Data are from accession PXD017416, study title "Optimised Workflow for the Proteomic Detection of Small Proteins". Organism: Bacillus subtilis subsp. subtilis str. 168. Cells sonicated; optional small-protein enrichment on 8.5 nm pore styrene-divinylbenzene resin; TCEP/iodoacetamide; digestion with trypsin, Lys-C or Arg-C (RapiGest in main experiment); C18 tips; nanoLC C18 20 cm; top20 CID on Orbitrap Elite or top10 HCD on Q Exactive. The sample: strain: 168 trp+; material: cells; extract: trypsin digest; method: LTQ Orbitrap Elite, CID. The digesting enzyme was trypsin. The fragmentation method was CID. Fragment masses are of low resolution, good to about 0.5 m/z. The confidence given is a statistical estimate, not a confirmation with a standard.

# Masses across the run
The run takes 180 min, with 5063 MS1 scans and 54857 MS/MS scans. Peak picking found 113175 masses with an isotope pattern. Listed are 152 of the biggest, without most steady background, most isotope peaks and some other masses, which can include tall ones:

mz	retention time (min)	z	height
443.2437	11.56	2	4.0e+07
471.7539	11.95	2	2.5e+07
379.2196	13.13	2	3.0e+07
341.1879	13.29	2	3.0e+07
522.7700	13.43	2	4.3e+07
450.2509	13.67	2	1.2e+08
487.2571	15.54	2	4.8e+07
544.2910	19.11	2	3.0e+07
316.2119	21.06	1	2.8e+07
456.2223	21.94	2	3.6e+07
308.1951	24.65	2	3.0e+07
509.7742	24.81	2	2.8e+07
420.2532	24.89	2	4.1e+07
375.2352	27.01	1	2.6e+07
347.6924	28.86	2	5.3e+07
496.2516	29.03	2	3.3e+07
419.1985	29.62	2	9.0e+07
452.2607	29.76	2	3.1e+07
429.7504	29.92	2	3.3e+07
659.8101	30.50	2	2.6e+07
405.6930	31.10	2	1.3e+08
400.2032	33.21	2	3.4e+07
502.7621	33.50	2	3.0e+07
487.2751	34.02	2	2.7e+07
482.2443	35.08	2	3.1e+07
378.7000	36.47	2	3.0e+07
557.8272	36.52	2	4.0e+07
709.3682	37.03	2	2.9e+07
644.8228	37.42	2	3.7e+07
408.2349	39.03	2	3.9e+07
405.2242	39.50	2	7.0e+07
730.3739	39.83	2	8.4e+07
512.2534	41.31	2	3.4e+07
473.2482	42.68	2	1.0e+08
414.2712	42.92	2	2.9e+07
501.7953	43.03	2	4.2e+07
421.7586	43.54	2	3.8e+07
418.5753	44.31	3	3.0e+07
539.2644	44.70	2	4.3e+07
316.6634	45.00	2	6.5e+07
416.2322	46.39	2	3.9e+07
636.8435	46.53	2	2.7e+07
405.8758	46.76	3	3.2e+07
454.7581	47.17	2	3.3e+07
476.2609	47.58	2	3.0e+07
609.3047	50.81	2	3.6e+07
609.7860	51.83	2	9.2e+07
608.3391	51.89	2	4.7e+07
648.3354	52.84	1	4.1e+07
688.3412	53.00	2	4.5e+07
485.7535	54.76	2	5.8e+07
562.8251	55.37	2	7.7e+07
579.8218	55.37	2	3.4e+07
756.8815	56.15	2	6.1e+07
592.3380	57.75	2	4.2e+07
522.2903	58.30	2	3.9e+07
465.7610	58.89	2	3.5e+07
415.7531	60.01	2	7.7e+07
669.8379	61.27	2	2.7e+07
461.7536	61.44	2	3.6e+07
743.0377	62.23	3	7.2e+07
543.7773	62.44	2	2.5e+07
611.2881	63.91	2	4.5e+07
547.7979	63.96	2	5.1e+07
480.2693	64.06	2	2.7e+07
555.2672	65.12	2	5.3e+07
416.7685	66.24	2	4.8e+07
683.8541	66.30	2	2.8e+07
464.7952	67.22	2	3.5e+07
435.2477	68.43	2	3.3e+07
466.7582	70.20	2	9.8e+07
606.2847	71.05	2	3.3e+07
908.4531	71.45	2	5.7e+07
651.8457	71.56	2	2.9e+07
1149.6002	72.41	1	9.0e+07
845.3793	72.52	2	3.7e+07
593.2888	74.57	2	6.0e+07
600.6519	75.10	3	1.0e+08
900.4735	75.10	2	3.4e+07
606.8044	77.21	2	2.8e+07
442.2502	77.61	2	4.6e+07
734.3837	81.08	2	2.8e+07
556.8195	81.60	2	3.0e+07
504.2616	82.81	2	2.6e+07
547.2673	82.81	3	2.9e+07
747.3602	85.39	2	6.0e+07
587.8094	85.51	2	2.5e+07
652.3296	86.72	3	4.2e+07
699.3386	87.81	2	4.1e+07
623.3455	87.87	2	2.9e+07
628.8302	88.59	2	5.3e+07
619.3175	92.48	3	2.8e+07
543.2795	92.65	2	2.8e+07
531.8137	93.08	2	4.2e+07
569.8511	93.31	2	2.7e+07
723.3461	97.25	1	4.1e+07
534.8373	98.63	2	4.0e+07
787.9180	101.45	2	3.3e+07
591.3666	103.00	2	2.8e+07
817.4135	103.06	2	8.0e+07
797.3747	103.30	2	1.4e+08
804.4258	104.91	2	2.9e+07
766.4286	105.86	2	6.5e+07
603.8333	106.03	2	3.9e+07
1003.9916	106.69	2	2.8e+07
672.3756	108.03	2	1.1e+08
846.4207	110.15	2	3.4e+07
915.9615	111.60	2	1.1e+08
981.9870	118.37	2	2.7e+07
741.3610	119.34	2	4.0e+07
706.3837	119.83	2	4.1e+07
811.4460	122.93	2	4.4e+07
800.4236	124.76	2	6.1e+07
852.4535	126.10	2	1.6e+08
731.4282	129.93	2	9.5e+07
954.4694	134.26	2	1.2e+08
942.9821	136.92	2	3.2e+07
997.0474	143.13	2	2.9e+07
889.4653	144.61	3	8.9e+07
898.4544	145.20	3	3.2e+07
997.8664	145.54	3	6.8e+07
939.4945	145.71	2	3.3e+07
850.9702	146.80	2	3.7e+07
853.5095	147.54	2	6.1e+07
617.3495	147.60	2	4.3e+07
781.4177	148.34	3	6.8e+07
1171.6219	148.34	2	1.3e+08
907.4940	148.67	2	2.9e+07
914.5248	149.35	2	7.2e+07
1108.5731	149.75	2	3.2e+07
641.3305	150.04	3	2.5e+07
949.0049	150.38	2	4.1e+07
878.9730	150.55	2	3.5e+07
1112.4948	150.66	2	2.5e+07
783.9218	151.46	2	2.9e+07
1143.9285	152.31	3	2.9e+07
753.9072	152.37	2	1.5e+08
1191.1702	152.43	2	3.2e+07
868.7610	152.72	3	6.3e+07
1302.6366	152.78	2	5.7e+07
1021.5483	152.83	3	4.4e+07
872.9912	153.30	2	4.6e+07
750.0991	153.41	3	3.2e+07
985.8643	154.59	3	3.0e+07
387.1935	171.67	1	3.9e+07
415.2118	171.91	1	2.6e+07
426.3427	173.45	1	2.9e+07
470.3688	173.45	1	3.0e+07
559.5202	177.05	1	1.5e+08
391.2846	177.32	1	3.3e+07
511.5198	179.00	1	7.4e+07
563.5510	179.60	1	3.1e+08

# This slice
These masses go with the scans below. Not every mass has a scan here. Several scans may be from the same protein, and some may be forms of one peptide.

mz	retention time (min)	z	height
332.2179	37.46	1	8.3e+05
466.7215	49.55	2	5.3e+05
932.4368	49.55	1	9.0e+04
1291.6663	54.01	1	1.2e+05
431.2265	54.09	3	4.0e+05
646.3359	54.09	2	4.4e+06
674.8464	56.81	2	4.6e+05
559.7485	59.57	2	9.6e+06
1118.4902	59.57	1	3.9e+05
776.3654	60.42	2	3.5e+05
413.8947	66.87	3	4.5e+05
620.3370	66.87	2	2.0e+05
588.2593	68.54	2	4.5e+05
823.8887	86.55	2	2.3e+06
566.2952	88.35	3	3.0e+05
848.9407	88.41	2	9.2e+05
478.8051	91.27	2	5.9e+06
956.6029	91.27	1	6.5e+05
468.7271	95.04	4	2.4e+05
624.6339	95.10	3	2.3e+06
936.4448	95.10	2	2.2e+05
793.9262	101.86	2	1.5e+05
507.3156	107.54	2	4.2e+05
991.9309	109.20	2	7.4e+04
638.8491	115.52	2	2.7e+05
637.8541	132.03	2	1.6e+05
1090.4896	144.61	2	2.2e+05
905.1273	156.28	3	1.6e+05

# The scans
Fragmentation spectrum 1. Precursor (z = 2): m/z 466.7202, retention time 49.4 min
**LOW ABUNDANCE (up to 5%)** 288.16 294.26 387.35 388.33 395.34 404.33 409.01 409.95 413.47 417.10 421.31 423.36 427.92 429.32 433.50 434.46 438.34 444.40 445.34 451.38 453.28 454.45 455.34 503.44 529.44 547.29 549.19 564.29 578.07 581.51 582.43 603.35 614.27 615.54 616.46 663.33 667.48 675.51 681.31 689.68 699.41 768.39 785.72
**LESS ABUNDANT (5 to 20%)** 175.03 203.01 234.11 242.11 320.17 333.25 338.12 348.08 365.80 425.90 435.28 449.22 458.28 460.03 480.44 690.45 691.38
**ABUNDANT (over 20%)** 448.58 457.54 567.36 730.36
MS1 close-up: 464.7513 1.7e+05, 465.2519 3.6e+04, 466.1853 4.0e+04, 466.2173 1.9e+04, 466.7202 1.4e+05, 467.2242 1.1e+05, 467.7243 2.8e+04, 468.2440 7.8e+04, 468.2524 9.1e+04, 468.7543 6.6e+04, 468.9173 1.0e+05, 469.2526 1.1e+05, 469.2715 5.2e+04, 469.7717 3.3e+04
Peptide: DSYSFVSK
Confidence: 99%
Source protein: Diaminopimelate decarboxylase (lysA, P23630)
Marked peaks: 175.03 a2, 203.01 b2, 234.11 y2, 333.25 y3, 338.12 a3, 348.08 b3-H2O, 365.80 y6++, 453.28 b4, 457.54 p-H2O++, 480.44 y4, 567.36 y5, 681.31 b6-H2O, 699.41 b6, 730.36 y6, 768.39 b7-H2O

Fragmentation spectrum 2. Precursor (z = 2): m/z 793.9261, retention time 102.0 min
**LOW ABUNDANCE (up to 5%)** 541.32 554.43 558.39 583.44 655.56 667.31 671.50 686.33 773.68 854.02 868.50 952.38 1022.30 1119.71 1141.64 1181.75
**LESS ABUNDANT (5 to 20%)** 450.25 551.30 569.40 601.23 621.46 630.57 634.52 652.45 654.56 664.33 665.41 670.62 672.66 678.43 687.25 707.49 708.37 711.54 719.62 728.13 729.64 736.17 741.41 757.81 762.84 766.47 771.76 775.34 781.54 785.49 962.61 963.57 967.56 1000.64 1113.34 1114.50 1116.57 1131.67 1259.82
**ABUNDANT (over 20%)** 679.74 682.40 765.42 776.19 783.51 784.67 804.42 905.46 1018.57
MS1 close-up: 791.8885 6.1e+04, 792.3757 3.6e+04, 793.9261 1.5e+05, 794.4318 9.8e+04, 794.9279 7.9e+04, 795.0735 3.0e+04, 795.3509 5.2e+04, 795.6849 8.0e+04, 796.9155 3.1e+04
Peptide: EVVQLITPGTVMDGK
Confidence: 99%
Source protein: DNA mismatch repair protein MutS (mutS, P49849)
Marked peaks: 450.25 y4, 541.32 a5, 551.30 b5-H2O, 569.40 b5, 621.46 y12-H2O++, 630.57 y12++, 654.56 a6, 664.33 b6-H2O, 682.40 b6, 707.49 y7, 765.42 b7-H2O, 783.51 b7, 784.67 p-H2O++, 804.42 y8, 905.46 y9, 1000.64 y10-H2O, 1018.57 y10, 1119.71 b11-H2O, 1131.67 y11, 1259.82 y12

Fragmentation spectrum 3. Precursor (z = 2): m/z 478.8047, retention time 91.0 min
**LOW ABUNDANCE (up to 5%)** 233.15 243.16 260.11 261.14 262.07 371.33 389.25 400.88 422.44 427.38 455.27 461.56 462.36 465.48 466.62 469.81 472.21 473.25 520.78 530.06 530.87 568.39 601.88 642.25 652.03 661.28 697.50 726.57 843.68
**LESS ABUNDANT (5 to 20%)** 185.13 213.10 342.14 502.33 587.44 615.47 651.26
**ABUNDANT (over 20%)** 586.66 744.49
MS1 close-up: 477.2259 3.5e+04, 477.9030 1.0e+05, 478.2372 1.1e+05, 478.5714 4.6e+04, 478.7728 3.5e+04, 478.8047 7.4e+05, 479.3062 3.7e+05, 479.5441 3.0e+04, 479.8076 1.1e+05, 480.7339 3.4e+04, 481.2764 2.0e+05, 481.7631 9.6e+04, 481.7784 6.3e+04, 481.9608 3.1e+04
Peptide: LVEIIELK
Confidence: 99%
Source protein: CTP synthase (pyrG, P13242)
Marked peaks: 185.13 a2, 213.10 b2, 260.11 y2, 342.14 b3, 389.25 y3, 455.27 b4, 469.81 p-H2O++, 502.33 y4, 568.39 b5, 615.47 y5, 697.50 b6, 726.57 y6-H2O, 744.49 y6, 843.68 y7

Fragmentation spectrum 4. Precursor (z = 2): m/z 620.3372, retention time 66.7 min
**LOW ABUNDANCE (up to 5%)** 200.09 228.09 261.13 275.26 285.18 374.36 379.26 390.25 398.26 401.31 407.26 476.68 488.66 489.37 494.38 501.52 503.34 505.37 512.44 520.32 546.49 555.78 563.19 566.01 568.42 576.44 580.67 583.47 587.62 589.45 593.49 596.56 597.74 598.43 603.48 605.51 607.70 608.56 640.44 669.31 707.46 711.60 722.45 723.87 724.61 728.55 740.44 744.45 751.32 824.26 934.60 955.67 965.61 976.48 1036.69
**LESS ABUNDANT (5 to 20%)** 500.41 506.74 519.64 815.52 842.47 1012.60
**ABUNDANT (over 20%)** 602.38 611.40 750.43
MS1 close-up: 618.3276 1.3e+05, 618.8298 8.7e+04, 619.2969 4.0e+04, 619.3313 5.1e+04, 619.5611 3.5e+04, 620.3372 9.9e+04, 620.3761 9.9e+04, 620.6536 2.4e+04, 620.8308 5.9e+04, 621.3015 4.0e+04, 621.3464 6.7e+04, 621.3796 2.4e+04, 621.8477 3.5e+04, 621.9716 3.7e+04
Peptide: ETGHSIDVLLR
Confidence: 99%
Source protein: Diaminopimelate decarboxylase (lysA, P23630)
Marked peaks: 407.26 b4-H2O, 500.41 y4, 501.52 y4 isotope, 505.37 y9++, 555.78 y10++, 598.43 y5-NH3, 611.40 p-H2O++, 711.60 y6-NH3, 728.55 y6, 740.44 b7, 815.52 y7

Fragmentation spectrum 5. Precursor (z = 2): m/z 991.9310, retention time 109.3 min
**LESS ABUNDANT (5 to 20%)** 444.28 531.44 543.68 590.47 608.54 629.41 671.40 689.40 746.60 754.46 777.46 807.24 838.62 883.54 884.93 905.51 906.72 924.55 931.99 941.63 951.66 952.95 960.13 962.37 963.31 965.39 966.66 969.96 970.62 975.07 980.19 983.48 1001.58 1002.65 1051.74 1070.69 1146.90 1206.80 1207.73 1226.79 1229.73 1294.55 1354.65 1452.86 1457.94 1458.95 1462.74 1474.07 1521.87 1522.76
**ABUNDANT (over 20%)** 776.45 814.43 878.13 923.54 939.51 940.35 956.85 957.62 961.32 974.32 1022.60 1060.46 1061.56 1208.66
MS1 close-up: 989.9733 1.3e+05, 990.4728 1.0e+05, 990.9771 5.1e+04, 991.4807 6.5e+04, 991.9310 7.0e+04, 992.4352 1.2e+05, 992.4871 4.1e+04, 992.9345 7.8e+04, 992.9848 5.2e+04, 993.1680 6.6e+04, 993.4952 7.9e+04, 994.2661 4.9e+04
Peptide: (-17.03)-QQMEEQGFVFSGTSPDGR
Confidence: 99%
Source protein: CTP synthase (pyrG, P13242)
Marked peaks: 444.28 y4, 531.44 y5, 629.41 b5, 671.40 y7-H2O, 689.40 y7, 776.45 y8, 777.46 y8 isotope, 807.24 y15++, 814.43 b7, 905.51 y9-H2O, 923.54 y9, 924.55 y9 isotope, 961.32 b8, 962.37 b8 isotope, 1022.60 y10, 1060.46 b9, 1061.56 b9 isotope, 1207.73 b10, 1208.66 y12-H2O, 1226.79 y12, 1294.55 b11, 1354.65 y13, 1452.86 b13

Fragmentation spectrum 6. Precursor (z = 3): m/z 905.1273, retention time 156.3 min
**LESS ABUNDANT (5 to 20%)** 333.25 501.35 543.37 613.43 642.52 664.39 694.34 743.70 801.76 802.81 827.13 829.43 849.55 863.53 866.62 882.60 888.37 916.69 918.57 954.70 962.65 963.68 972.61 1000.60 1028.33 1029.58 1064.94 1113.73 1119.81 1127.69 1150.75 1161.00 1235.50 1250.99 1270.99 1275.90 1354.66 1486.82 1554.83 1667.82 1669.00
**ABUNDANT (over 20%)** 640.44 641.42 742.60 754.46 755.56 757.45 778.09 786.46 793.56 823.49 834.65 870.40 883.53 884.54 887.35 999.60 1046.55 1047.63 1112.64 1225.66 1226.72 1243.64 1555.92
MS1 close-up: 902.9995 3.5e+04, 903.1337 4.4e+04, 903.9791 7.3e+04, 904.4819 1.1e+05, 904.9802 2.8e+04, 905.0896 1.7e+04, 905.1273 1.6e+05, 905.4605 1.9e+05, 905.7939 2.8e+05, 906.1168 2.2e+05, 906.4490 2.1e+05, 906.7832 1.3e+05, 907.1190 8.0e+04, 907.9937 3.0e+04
Peptide: IDPC(+57.02)GDVLELLEEALYENPPLSVK
Confidence: 99%
Source protein: DNA mismatch repair protein MutS (mutS, P49849)
Marked peaks: 333.25 y3, 543.37 y5, 640.44 y6, 641.42 y6 isotope, 742.60 b13++, 754.46 y7, 755.56 y7 isotope, 757.45 b7, 778.09 b14++, 801.76 y14++, 834.65 b15++, 870.40 b8, 883.53 y8, 884.54 y8 isotope, 999.60 b9, 1000.60 b9 isotope, 1029.58 y9-NH3, 1046.55 y9, 1047.63 y9 isotope, 1112.64 b10, 1113.73 b10 isotope, 1225.66 b11, 1226.72 b11 isotope, 1354.66 b12, 1554.83 b14, 1667.82 b15, 1669.00 b15 isotope

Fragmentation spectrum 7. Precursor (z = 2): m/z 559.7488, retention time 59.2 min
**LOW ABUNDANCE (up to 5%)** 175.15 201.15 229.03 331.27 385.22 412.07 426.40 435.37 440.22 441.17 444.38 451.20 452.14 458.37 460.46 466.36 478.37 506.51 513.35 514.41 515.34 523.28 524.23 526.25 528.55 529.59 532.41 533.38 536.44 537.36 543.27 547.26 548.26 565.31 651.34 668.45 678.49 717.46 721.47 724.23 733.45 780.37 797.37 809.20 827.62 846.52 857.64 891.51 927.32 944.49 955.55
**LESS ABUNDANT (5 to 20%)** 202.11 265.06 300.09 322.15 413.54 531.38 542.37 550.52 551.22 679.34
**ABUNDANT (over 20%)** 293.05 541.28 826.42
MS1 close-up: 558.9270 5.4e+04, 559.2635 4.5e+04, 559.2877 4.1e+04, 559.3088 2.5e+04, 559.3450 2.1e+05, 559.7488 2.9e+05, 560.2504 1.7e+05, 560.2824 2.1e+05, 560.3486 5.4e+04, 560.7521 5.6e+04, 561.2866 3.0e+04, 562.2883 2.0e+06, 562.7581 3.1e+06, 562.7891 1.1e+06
Peptide: YEFNNEFR
Confidence: 99%
Source protein: CTP synthase (pyrG, P13242)
Marked peaks: 265.06 a2, 293.05 b2, 322.15 y2, 440.22 b3, 441.17 b3 isotope, 451.20 y3, 452.14 y3 isotope, 537.36 b4-NH3, 547.26 y4-H2O, 550.52 p-H2O++, 565.31 y4, 679.34 y5, 780.37 b6-NH3, 797.37 b6, 826.42 y6, 827.62 y6 isotope, 955.55 y7

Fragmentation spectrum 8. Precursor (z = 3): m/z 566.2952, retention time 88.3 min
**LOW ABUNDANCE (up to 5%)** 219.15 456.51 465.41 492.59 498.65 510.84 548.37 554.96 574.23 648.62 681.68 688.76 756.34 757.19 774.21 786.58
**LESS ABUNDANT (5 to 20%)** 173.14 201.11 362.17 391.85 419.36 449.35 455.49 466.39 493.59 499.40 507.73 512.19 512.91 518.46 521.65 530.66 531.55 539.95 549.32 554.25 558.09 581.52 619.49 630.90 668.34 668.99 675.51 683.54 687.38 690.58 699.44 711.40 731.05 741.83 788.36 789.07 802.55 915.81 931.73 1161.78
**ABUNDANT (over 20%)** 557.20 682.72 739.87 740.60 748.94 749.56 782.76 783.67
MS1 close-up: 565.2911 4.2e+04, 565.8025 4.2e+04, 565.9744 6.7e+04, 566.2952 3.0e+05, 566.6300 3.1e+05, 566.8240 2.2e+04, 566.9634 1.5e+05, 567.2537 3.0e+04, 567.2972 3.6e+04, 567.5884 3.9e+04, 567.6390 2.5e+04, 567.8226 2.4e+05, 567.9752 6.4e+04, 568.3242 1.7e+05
Peptide: SLVGDAGTTLYTVGSQK
Confidence: 99%
Source protein: Diaminopimelate decarboxylase (lysA, P23630)
Marked peaks: 173.14 a2, 201.11 b2, 362.17 y3, 391.85 y7++, 419.36 y4, 449.35 b10-H2O++, 518.46 y5, 539.95 b11++, 549.32 y10++, 581.52 b12-H2O++, 619.49 y6, 630.90 b13-H2O++, 668.34 b14++, 690.58 y14-H2O++, 699.44 y14++, 748.94 y15++, 782.76 y7, 783.67 y7 isotope, 802.55 b9, 1161.78 b12-H2O

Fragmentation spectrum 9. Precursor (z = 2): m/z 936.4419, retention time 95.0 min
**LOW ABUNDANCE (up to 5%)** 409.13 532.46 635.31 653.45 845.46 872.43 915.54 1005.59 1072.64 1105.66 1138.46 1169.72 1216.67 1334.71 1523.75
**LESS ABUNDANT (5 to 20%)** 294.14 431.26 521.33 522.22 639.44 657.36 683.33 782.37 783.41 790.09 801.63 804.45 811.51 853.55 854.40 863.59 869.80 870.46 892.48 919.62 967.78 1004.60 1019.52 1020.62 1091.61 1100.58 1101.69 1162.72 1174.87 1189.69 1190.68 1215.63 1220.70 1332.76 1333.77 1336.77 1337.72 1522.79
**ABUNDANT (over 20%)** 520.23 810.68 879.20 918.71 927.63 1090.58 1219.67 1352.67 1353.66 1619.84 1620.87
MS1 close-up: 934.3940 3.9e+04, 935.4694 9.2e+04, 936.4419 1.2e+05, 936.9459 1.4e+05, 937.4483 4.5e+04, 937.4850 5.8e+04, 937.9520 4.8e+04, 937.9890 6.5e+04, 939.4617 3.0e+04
Peptide: DHPWFVASQFHPEFK
Confidence: 90%
Source protein: CTP synthase (pyrG, P13242)
Marked peaks: 294.14 y2, 520.23 y4, 521.33 y4 isotope, 639.44 y5-H2O, 657.36 y5, 683.33 b5, 782.37 b6, 783.41 b6 isotope, 804.45 y6, 810.68 y13++, 853.55 b7, 854.40 b7 isotope, 863.59 b14++, 879.20 y14++, 915.54 y7-NH3, 927.63 p-H2O++, 1019.52 y8, 1020.62 y8 isotope, 1072.64 y9-H2O, 1090.58 y9, 1091.61 y9 isotope, 1189.69 y10, 1190.68 y10 isotope, 1215.63 b10, 1216.67 b10 isotope, 1336.77 y11, 1337.72 y11 isotope, 1352.67 b11, 1353.66 b11 isotope, 1522.79 y12, 1523.75 y12 isotope, 1619.84 y13, 1620.87 y13 isotope

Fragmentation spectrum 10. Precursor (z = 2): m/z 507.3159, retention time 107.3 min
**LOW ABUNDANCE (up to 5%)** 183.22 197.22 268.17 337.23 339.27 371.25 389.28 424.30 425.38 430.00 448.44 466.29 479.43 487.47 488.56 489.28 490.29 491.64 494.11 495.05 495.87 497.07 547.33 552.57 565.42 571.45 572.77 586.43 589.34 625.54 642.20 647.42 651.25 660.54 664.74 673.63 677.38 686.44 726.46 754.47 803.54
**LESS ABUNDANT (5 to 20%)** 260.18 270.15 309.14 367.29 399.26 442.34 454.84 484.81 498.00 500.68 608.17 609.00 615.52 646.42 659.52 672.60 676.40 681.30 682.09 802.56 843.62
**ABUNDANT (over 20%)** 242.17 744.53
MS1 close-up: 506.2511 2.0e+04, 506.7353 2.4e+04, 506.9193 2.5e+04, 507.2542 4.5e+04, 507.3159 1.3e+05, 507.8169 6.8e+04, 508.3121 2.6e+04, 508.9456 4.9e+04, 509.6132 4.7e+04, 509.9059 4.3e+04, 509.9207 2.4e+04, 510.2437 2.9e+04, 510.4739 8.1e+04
Relative to scan 3, this peptide measures about 57.02 Da heavier. Shared peaks include scan 3's y2, y3, y5, y6 and y7. Moved by the same mass: that scan's b2 to 270.15, b3 to 399.26, b5 to 625.54, b6 to 754.47.
Peptide: (+57.02)-LVEIIELK
Confidence: 85%
Source protein: CTP synthase (pyrG, P13242)
Marked peaks: 242.17 a2 or y2-H2O, 260.18 y2, 270.15 b2, 389.28 y3, 399.26 b3, 615.52 y5, 625.54 b5, 744.53 y6, 754.47 b6, 843.62 y7

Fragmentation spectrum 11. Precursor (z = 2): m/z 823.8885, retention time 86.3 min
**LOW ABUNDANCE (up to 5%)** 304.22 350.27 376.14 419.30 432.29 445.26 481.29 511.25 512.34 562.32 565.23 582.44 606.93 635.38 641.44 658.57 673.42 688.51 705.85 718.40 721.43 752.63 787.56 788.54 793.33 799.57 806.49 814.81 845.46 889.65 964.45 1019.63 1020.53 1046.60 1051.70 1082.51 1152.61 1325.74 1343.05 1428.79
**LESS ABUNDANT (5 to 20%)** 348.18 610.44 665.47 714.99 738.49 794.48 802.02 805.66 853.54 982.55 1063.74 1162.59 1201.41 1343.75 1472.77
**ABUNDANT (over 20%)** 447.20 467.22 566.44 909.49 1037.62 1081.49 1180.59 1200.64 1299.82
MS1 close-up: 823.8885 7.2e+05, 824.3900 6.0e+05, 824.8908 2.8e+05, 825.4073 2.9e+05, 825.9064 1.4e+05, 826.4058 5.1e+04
Peptide: AFEVYQDEVVYER
Confidence: 99%
Source protein: CTP synthase (pyrG, P13242)
Marked peaks: 304.22 y2, 348.18 b3, 419.30 a4, 447.20 b4, 467.22 y3, 566.44 y4, 582.44 a5, 610.44 b5, 665.47 y5, 714.99 y11++, 721.43 b6-NH3, 738.49 b6, 794.48 y6, 853.54 b7, 909.49 y7, 964.45 b8-H2O, 982.55 b8, 1019.63 y8-H2O, 1037.62 y8, 1081.49 b9, 1082.51 b9 isotope, 1162.59 b10-H2O, 1180.59 b10, 1200.64 y9, 1299.82 y10, 1325.74 b11-H2O, 1343.75 b11, 1428.79 y11, 1472.77 b12

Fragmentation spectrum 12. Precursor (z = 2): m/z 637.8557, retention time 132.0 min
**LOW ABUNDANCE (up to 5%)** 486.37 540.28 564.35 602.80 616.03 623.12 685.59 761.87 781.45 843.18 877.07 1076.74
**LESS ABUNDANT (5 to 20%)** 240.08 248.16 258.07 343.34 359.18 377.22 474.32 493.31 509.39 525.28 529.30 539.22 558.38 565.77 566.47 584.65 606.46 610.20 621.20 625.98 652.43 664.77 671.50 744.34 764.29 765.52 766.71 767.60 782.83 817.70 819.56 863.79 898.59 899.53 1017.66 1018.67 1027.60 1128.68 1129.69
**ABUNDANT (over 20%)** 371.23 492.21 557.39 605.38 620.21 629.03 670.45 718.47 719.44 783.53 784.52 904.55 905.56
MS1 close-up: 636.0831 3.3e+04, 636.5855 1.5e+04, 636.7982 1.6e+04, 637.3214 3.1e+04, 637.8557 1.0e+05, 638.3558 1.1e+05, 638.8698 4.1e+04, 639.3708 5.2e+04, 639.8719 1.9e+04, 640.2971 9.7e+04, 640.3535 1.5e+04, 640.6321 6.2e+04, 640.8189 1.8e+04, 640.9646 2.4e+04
Peptide: GSLLWLLDETK
Confidence: 99%
Source protein: DNA mismatch repair protein MutS (mutS, P49849)
Marked peaks: 240.08 b3-H2O, 248.16 y2, 258.07 b3, 343.34 a4, 359.18 y3-H2O, 371.23 b4, 377.22 y3, 474.32 y4-H2O, 492.21 y4, 493.31 y4 isotope, 509.39 y8++, 557.39 b5, 558.38 b5 isotope, 605.38 y5, 606.46 y5 isotope, 629.03 p-H2O++, 652.43 b6-H2O, 670.45 b6, 671.50 b6 isotope, 718.47 y6, 719.44 y6 isotope, 765.52 b7-H2O, 783.53 b7, 784.52 b7 isotope, 898.59 b8, 899.53 b8 isotope, 904.55 y7, 905.56 y7 isotope, 1017.66 y8, 1018.67 y8 isotope, 1027.60 b9, 1128.68 b10, 1129.69 b10 isotope

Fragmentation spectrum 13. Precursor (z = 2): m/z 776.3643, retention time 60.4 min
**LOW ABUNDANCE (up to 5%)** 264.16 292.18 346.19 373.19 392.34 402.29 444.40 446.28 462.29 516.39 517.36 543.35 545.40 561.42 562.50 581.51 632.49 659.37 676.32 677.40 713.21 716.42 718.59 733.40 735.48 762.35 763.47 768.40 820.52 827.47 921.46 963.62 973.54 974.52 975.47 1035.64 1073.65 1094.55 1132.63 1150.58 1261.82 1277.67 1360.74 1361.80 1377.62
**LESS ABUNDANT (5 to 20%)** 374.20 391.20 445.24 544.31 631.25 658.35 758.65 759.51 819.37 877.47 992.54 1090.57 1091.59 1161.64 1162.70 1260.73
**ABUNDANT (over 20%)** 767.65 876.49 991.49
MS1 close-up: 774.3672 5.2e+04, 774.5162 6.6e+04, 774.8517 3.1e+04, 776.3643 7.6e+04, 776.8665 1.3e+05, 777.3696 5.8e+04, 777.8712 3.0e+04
Peptide: QYVAVDGGMNDNIR
Confidence: 99%
Source protein: Diaminopimelate decarboxylase (lysA, P23630)
Marked peaks: 292.18 b2, 374.20 b3-NH3, 391.20 b3, 392.34 b3 isotope, 402.29 y3, 444.40 b4-H2O, 445.24 b4-NH3, 446.28 b4-NH3 isotope, 462.29 b4, 517.36 y4, 543.35 b5-H2O, 544.31 b5-NH3, 545.40 b5-NH3 isotope, 561.42 b5, 562.50 b5 isotope, 581.51 y11++, 631.25 y5, 658.35 b6-H2O, 676.32 b6, 677.40 b6 isotope, 762.35 y6, 763.47 y6 isotope, 767.65 p-H2O++, 819.37 y7, 820.52 y7 isotope, 876.49 y8, 877.47 y8 isotope, 921.46 b9, 973.54 y9-H2O, 974.52 y9-NH3, 975.47 y9-NH3 isotope, 991.49 y9, 992.54 y9 isotope, 1090.57 y10, 1091.59 y10 isotope, 1150.58 b11, 1161.64 y11, 1162.70 y11 isotope, 1260.73 y12, 1261.82 y12 isotope

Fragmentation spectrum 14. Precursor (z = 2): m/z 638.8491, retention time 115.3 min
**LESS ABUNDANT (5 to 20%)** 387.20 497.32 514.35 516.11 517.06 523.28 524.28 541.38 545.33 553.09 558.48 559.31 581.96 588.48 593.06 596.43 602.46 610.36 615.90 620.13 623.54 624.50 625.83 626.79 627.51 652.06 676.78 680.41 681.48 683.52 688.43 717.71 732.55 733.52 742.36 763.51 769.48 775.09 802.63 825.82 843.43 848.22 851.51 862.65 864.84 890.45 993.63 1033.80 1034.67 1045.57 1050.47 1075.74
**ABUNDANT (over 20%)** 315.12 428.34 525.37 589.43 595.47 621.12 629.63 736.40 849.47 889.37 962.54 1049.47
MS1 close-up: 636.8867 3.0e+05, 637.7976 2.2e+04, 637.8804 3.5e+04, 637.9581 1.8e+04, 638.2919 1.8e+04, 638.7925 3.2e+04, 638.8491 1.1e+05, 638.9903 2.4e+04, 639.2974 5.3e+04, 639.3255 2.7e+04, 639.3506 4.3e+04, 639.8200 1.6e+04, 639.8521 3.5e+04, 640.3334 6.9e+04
Peptide: NSLILFDEIGR
Confidence: 99%
Source protein: DNA mismatch repair protein MutS (mutS, P49849)
Marked peaks: 315.12 b3, 428.34 b4, 523.28 b5-H2O, 541.38 b5, 581.96 y10++, 589.43 y5, 629.63 p-H2O++, 688.43 b6, 736.40 y6, 849.47 y7, 962.54 y8, 1045.57 b9, 1075.74 y9

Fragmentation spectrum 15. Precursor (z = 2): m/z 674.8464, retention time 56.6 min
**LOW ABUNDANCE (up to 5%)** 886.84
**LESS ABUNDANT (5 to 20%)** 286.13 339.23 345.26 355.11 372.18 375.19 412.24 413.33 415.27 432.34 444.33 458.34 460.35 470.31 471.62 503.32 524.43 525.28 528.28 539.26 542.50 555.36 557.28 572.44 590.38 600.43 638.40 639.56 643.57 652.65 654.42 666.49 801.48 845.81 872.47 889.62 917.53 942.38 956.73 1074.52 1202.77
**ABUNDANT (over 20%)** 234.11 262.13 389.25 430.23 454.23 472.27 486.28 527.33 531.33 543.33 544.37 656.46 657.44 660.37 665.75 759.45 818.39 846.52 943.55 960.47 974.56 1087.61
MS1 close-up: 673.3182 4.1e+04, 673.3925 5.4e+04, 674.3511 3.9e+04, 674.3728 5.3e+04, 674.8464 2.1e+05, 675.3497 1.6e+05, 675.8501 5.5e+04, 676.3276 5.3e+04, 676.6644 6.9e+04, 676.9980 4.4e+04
Peptide: (+57.02)-GFIGASVEAANQK
Confidence: 65%
Source protein: CTP synthase (pyrG, P13242), if the peptide is right
Marked peaks: 234.11 a2, 262.13 b2, 372.18 y3-NH3, 375.19 b3, 389.25 y3, 432.34 b4, 460.35 y4, 486.28 b5-NH3, 503.32 b5, 531.33 y5, 572.44 b6-H2O, 590.38 b6, 660.37 y6, 665.75 p-H2O++, 759.45 y7, 818.39 b8, 846.52 y8, 872.47 b9-NH3, 889.62 b9, 917.53 y9, 942.38 b10-H2O, 960.47 b10, 974.56 y10, 1074.52 b11, 1087.61 y11, 1202.77 b12

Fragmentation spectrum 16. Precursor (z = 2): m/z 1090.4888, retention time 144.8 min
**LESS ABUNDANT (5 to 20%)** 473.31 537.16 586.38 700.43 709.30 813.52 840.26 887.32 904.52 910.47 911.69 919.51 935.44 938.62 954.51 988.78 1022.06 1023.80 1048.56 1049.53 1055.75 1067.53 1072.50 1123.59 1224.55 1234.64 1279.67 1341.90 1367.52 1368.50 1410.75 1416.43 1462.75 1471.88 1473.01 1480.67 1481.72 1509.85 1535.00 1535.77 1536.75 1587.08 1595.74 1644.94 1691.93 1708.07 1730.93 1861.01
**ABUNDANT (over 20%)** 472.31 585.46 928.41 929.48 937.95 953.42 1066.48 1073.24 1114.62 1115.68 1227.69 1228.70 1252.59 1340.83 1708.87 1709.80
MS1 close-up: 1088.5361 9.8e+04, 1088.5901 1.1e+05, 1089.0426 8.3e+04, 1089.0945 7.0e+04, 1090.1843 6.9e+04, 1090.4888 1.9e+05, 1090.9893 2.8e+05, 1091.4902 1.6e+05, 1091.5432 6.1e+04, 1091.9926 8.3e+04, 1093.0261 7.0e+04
Peptide: C(+57.02)C(+57.02)ESGDMLIWDIDLPEVK
Confidence: 99%
Source protein: Diaminopimelate decarboxylase (lysA, P23630)
Marked peaks: 472.31 y4, 473.31 y4 isotope, 537.16 b4, 585.46 y5, 700.43 y6, 709.30 b6, 813.52 y7, 840.26 b7, 910.47 y8-H2O, 928.41 y8, 929.48 y8 isotope, 935.44 b8-H2O, 953.42 b8, 954.51 b8 isotope, 1048.56 b9-H2O, 1049.53 b9-H2O isotope, 1066.48 b9, 1067.53 b9 isotope, 1114.62 y9, 1115.68 y9 isotope, 1224.55 a10, 1227.69 y10, 1228.70 y10 isotope, 1234.64 b10-H2O, 1252.59 b10, 1340.83 y11, 1341.90 y11 isotope, 1367.52 b11, 1368.50 b11 isotope, 1462.75 b12-H2O, 1471.88 y12, 1480.67 b12, 1481.72 b12 isotope, 1595.74 b13, 1708.87 b14, 1709.80 b14 isotope, 1730.93 y15

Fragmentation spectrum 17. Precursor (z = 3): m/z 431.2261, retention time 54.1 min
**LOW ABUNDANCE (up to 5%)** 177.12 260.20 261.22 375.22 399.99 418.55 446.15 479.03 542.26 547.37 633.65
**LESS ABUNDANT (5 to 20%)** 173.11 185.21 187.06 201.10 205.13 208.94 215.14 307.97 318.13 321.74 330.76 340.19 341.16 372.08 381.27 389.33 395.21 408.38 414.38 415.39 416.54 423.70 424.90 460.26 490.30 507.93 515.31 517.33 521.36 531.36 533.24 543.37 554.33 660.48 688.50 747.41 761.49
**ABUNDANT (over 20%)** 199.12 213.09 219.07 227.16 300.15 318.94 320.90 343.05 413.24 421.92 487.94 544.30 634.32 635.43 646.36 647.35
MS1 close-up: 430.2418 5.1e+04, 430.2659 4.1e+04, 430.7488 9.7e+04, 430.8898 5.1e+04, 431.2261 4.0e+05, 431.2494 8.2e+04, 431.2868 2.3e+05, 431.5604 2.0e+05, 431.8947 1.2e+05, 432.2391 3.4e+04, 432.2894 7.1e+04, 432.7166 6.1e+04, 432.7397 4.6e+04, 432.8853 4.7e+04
Peptide: GFIGASVEAANQK
Confidence: 99%
Source protein: CTP synthase (pyrG, P13242)
Marked peaks: 177.12 a2, 187.06 b2-H2O, 205.13 b2, 300.15 b3-H2O, 318.13 b3, 330.76 y6++, 375.22 b4, 389.33 y3, 423.70 y8++, 446.15 b5, 460.26 y4, 487.94 y10++, 515.31 b6-H2O, 531.36 y5, 533.24 b6, 544.30 y11++, 660.48 y6, 761.49 b8

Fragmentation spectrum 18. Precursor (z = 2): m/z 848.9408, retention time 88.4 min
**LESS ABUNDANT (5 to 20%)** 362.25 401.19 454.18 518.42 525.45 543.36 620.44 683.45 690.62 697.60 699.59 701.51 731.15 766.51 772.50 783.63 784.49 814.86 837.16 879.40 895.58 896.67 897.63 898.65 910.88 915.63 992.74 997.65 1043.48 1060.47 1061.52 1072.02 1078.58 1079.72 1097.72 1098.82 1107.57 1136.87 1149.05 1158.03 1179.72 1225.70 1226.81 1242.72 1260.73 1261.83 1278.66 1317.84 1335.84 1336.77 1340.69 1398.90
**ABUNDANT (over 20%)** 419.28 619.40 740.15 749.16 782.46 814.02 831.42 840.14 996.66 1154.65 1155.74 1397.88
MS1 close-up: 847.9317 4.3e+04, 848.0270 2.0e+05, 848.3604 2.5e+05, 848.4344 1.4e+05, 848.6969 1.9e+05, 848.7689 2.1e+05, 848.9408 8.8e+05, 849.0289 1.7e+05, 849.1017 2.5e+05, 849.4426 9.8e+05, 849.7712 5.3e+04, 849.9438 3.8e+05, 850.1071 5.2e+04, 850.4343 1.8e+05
The same neutral mass as scan 8, in a different charge state and at about the same time. Shared peaks include scan 8's y3, y4, y5, y6, y7, y14++ and y15++.
Peptide: SLVGDAGTTLYTVGSQK
Confidence: 99%
Source protein: Diaminopimelate decarboxylase (lysA, P23630)
Marked peaks: 362.25 y3, 401.19 y4-H2O, 419.28 y4, 454.18 b5-H2O, 518.42 y5, 525.45 b6-H2O, 543.36 b6, 619.40 y6, 620.44 y6 isotope, 683.45 b8-H2O, 699.59 y14++, 701.51 b8, 749.16 y15++, 782.46 y7, 783.63 y7 isotope, 840.14 p-H2O++, 895.58 y8, 896.67 y8 isotope, 915.63 b10, 996.66 y9, 997.65 y9 isotope, 1078.58 b11, 1097.72 y10, 1098.82 y10 isotope, 1154.65 y11, 1155.74 y11 isotope, 1179.72 b12, 1225.70 y12, 1226.81 y12 isotope, 1260.73 b13-H2O, 1261.83 b13-H2O isotope, 1278.66 b13, 1317.84 b14-H2O, 1335.84 b14, 1336.77 b14 isotope, 1340.69 y13, 1397.88 y14, 1398.90 y14 isotope

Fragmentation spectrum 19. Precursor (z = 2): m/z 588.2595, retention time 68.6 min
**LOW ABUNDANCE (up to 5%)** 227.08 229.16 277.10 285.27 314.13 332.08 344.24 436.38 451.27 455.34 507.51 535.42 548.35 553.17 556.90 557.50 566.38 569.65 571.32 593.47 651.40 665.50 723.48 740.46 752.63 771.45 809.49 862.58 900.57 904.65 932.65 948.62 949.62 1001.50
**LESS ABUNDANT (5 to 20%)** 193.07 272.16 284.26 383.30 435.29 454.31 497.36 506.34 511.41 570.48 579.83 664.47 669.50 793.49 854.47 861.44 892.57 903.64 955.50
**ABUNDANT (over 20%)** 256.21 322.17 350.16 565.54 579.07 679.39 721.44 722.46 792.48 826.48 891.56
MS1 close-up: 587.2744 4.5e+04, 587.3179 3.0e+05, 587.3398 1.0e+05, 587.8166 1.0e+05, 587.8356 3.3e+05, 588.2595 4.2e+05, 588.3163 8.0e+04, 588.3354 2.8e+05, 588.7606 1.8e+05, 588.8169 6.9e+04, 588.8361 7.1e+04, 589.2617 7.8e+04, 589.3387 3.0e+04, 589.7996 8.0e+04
Relative to scan 7, this peptide measures about 57.02 Da heavier. Recurring here: scan 7's y3, y5, y6 and y7. Moved by the same mass: that scan's b2 to 350.16, b3 to 497.36, b6 to 854.47.
Peptide: (+57.02)-YEFNNEFR
Confidence: 70%
Source protein: CTP synthase (pyrG, P13242), if the peptide is right
Marked peaks: 193.07 a1, 322.17 a2 or y2, 350.16 b2, 451.27 y3, 497.36 b3, 548.35 y4-NH3, 579.07 p-H2O++, 679.39 y5, 809.49 y6-NH3, 826.48 y6, 854.47 b6, 955.50 y7, 1001.50 b7

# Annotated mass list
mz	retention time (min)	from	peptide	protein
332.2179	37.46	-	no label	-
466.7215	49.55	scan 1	DSYSFVSK	lysA
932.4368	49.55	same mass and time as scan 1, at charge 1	DSYSFVSK	lysA
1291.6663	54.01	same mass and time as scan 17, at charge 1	GFIGASVEAANQK	pyrG
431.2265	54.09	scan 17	GFIGASVEAANQK	pyrG
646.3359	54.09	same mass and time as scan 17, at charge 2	GFIGASVEAANQK	pyrG
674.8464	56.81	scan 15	(+57.02)-GFIGASVEAANQK (uncertain)	pyrG, if the peptide is right
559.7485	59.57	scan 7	YEFNNEFR	pyrG
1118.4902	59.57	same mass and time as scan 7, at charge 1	YEFNNEFR	pyrG
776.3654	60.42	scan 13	QYVAVDGGMNDNIR	lysA
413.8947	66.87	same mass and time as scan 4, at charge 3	ETGHSIDVLLR	lysA
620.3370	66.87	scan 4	ETGHSIDVLLR	lysA
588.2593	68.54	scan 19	(+57.02)-YEFNNEFR (uncertain)	pyrG, if the peptide is right
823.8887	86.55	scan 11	AFEVYQDEVVYER	pyrG
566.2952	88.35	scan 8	SLVGDAGTTLYTVGSQK	lysA
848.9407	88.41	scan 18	SLVGDAGTTLYTVGSQK	lysA
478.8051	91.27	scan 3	LVEIIELK	pyrG
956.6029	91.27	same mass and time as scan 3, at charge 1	LVEIIELK	pyrG
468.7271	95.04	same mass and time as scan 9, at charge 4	DHPWFVASQFHPEFK	pyrG
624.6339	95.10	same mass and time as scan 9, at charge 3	DHPWFVASQFHPEFK	pyrG
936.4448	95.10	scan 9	DHPWFVASQFHPEFK	pyrG
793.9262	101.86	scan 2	EVVQLITPGTVMDGK	mutS
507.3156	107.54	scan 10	(+57.02)-LVEIIELK	pyrG
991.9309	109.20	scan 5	(-17.03)-QQMEEQGFVFSGTSPDGR	pyrG
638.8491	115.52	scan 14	NSLILFDEIGR	mutS
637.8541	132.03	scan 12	GSLLWLLDETK	mutS
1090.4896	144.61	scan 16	C(+57.02)C(+57.02)ESGDMLIWDIDLPEVK	lysA
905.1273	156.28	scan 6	IDPC(+57.02)GDVLELLEEALYENPPLSVK	mutS

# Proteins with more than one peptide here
- Scans 1, 4, 8, 13, 16 and 18: 5 peptides of Diaminopimelate decarboxylase (lysA, P23630). These scans cover residues 145-155, 234-241, 294-310, 317-330 and 360-377 of its 439 residues.
- Scans 2, 6, 12 and 14: 4 peptides of DNA mismatch repair protein MutS (mutS, P49849). These scans cover residues 103-117, 273-283, 384-407 and 675-685 of its 858 residues.
- Scans 3, 5, 7, 9, 10, 11 and 17: 6 peptides of CTP synthase (pyrG, P13242). These scans cover residues 446-458, 463-511 and 523-535 of its 535 residues. Scans 15 and 19 may belong here too.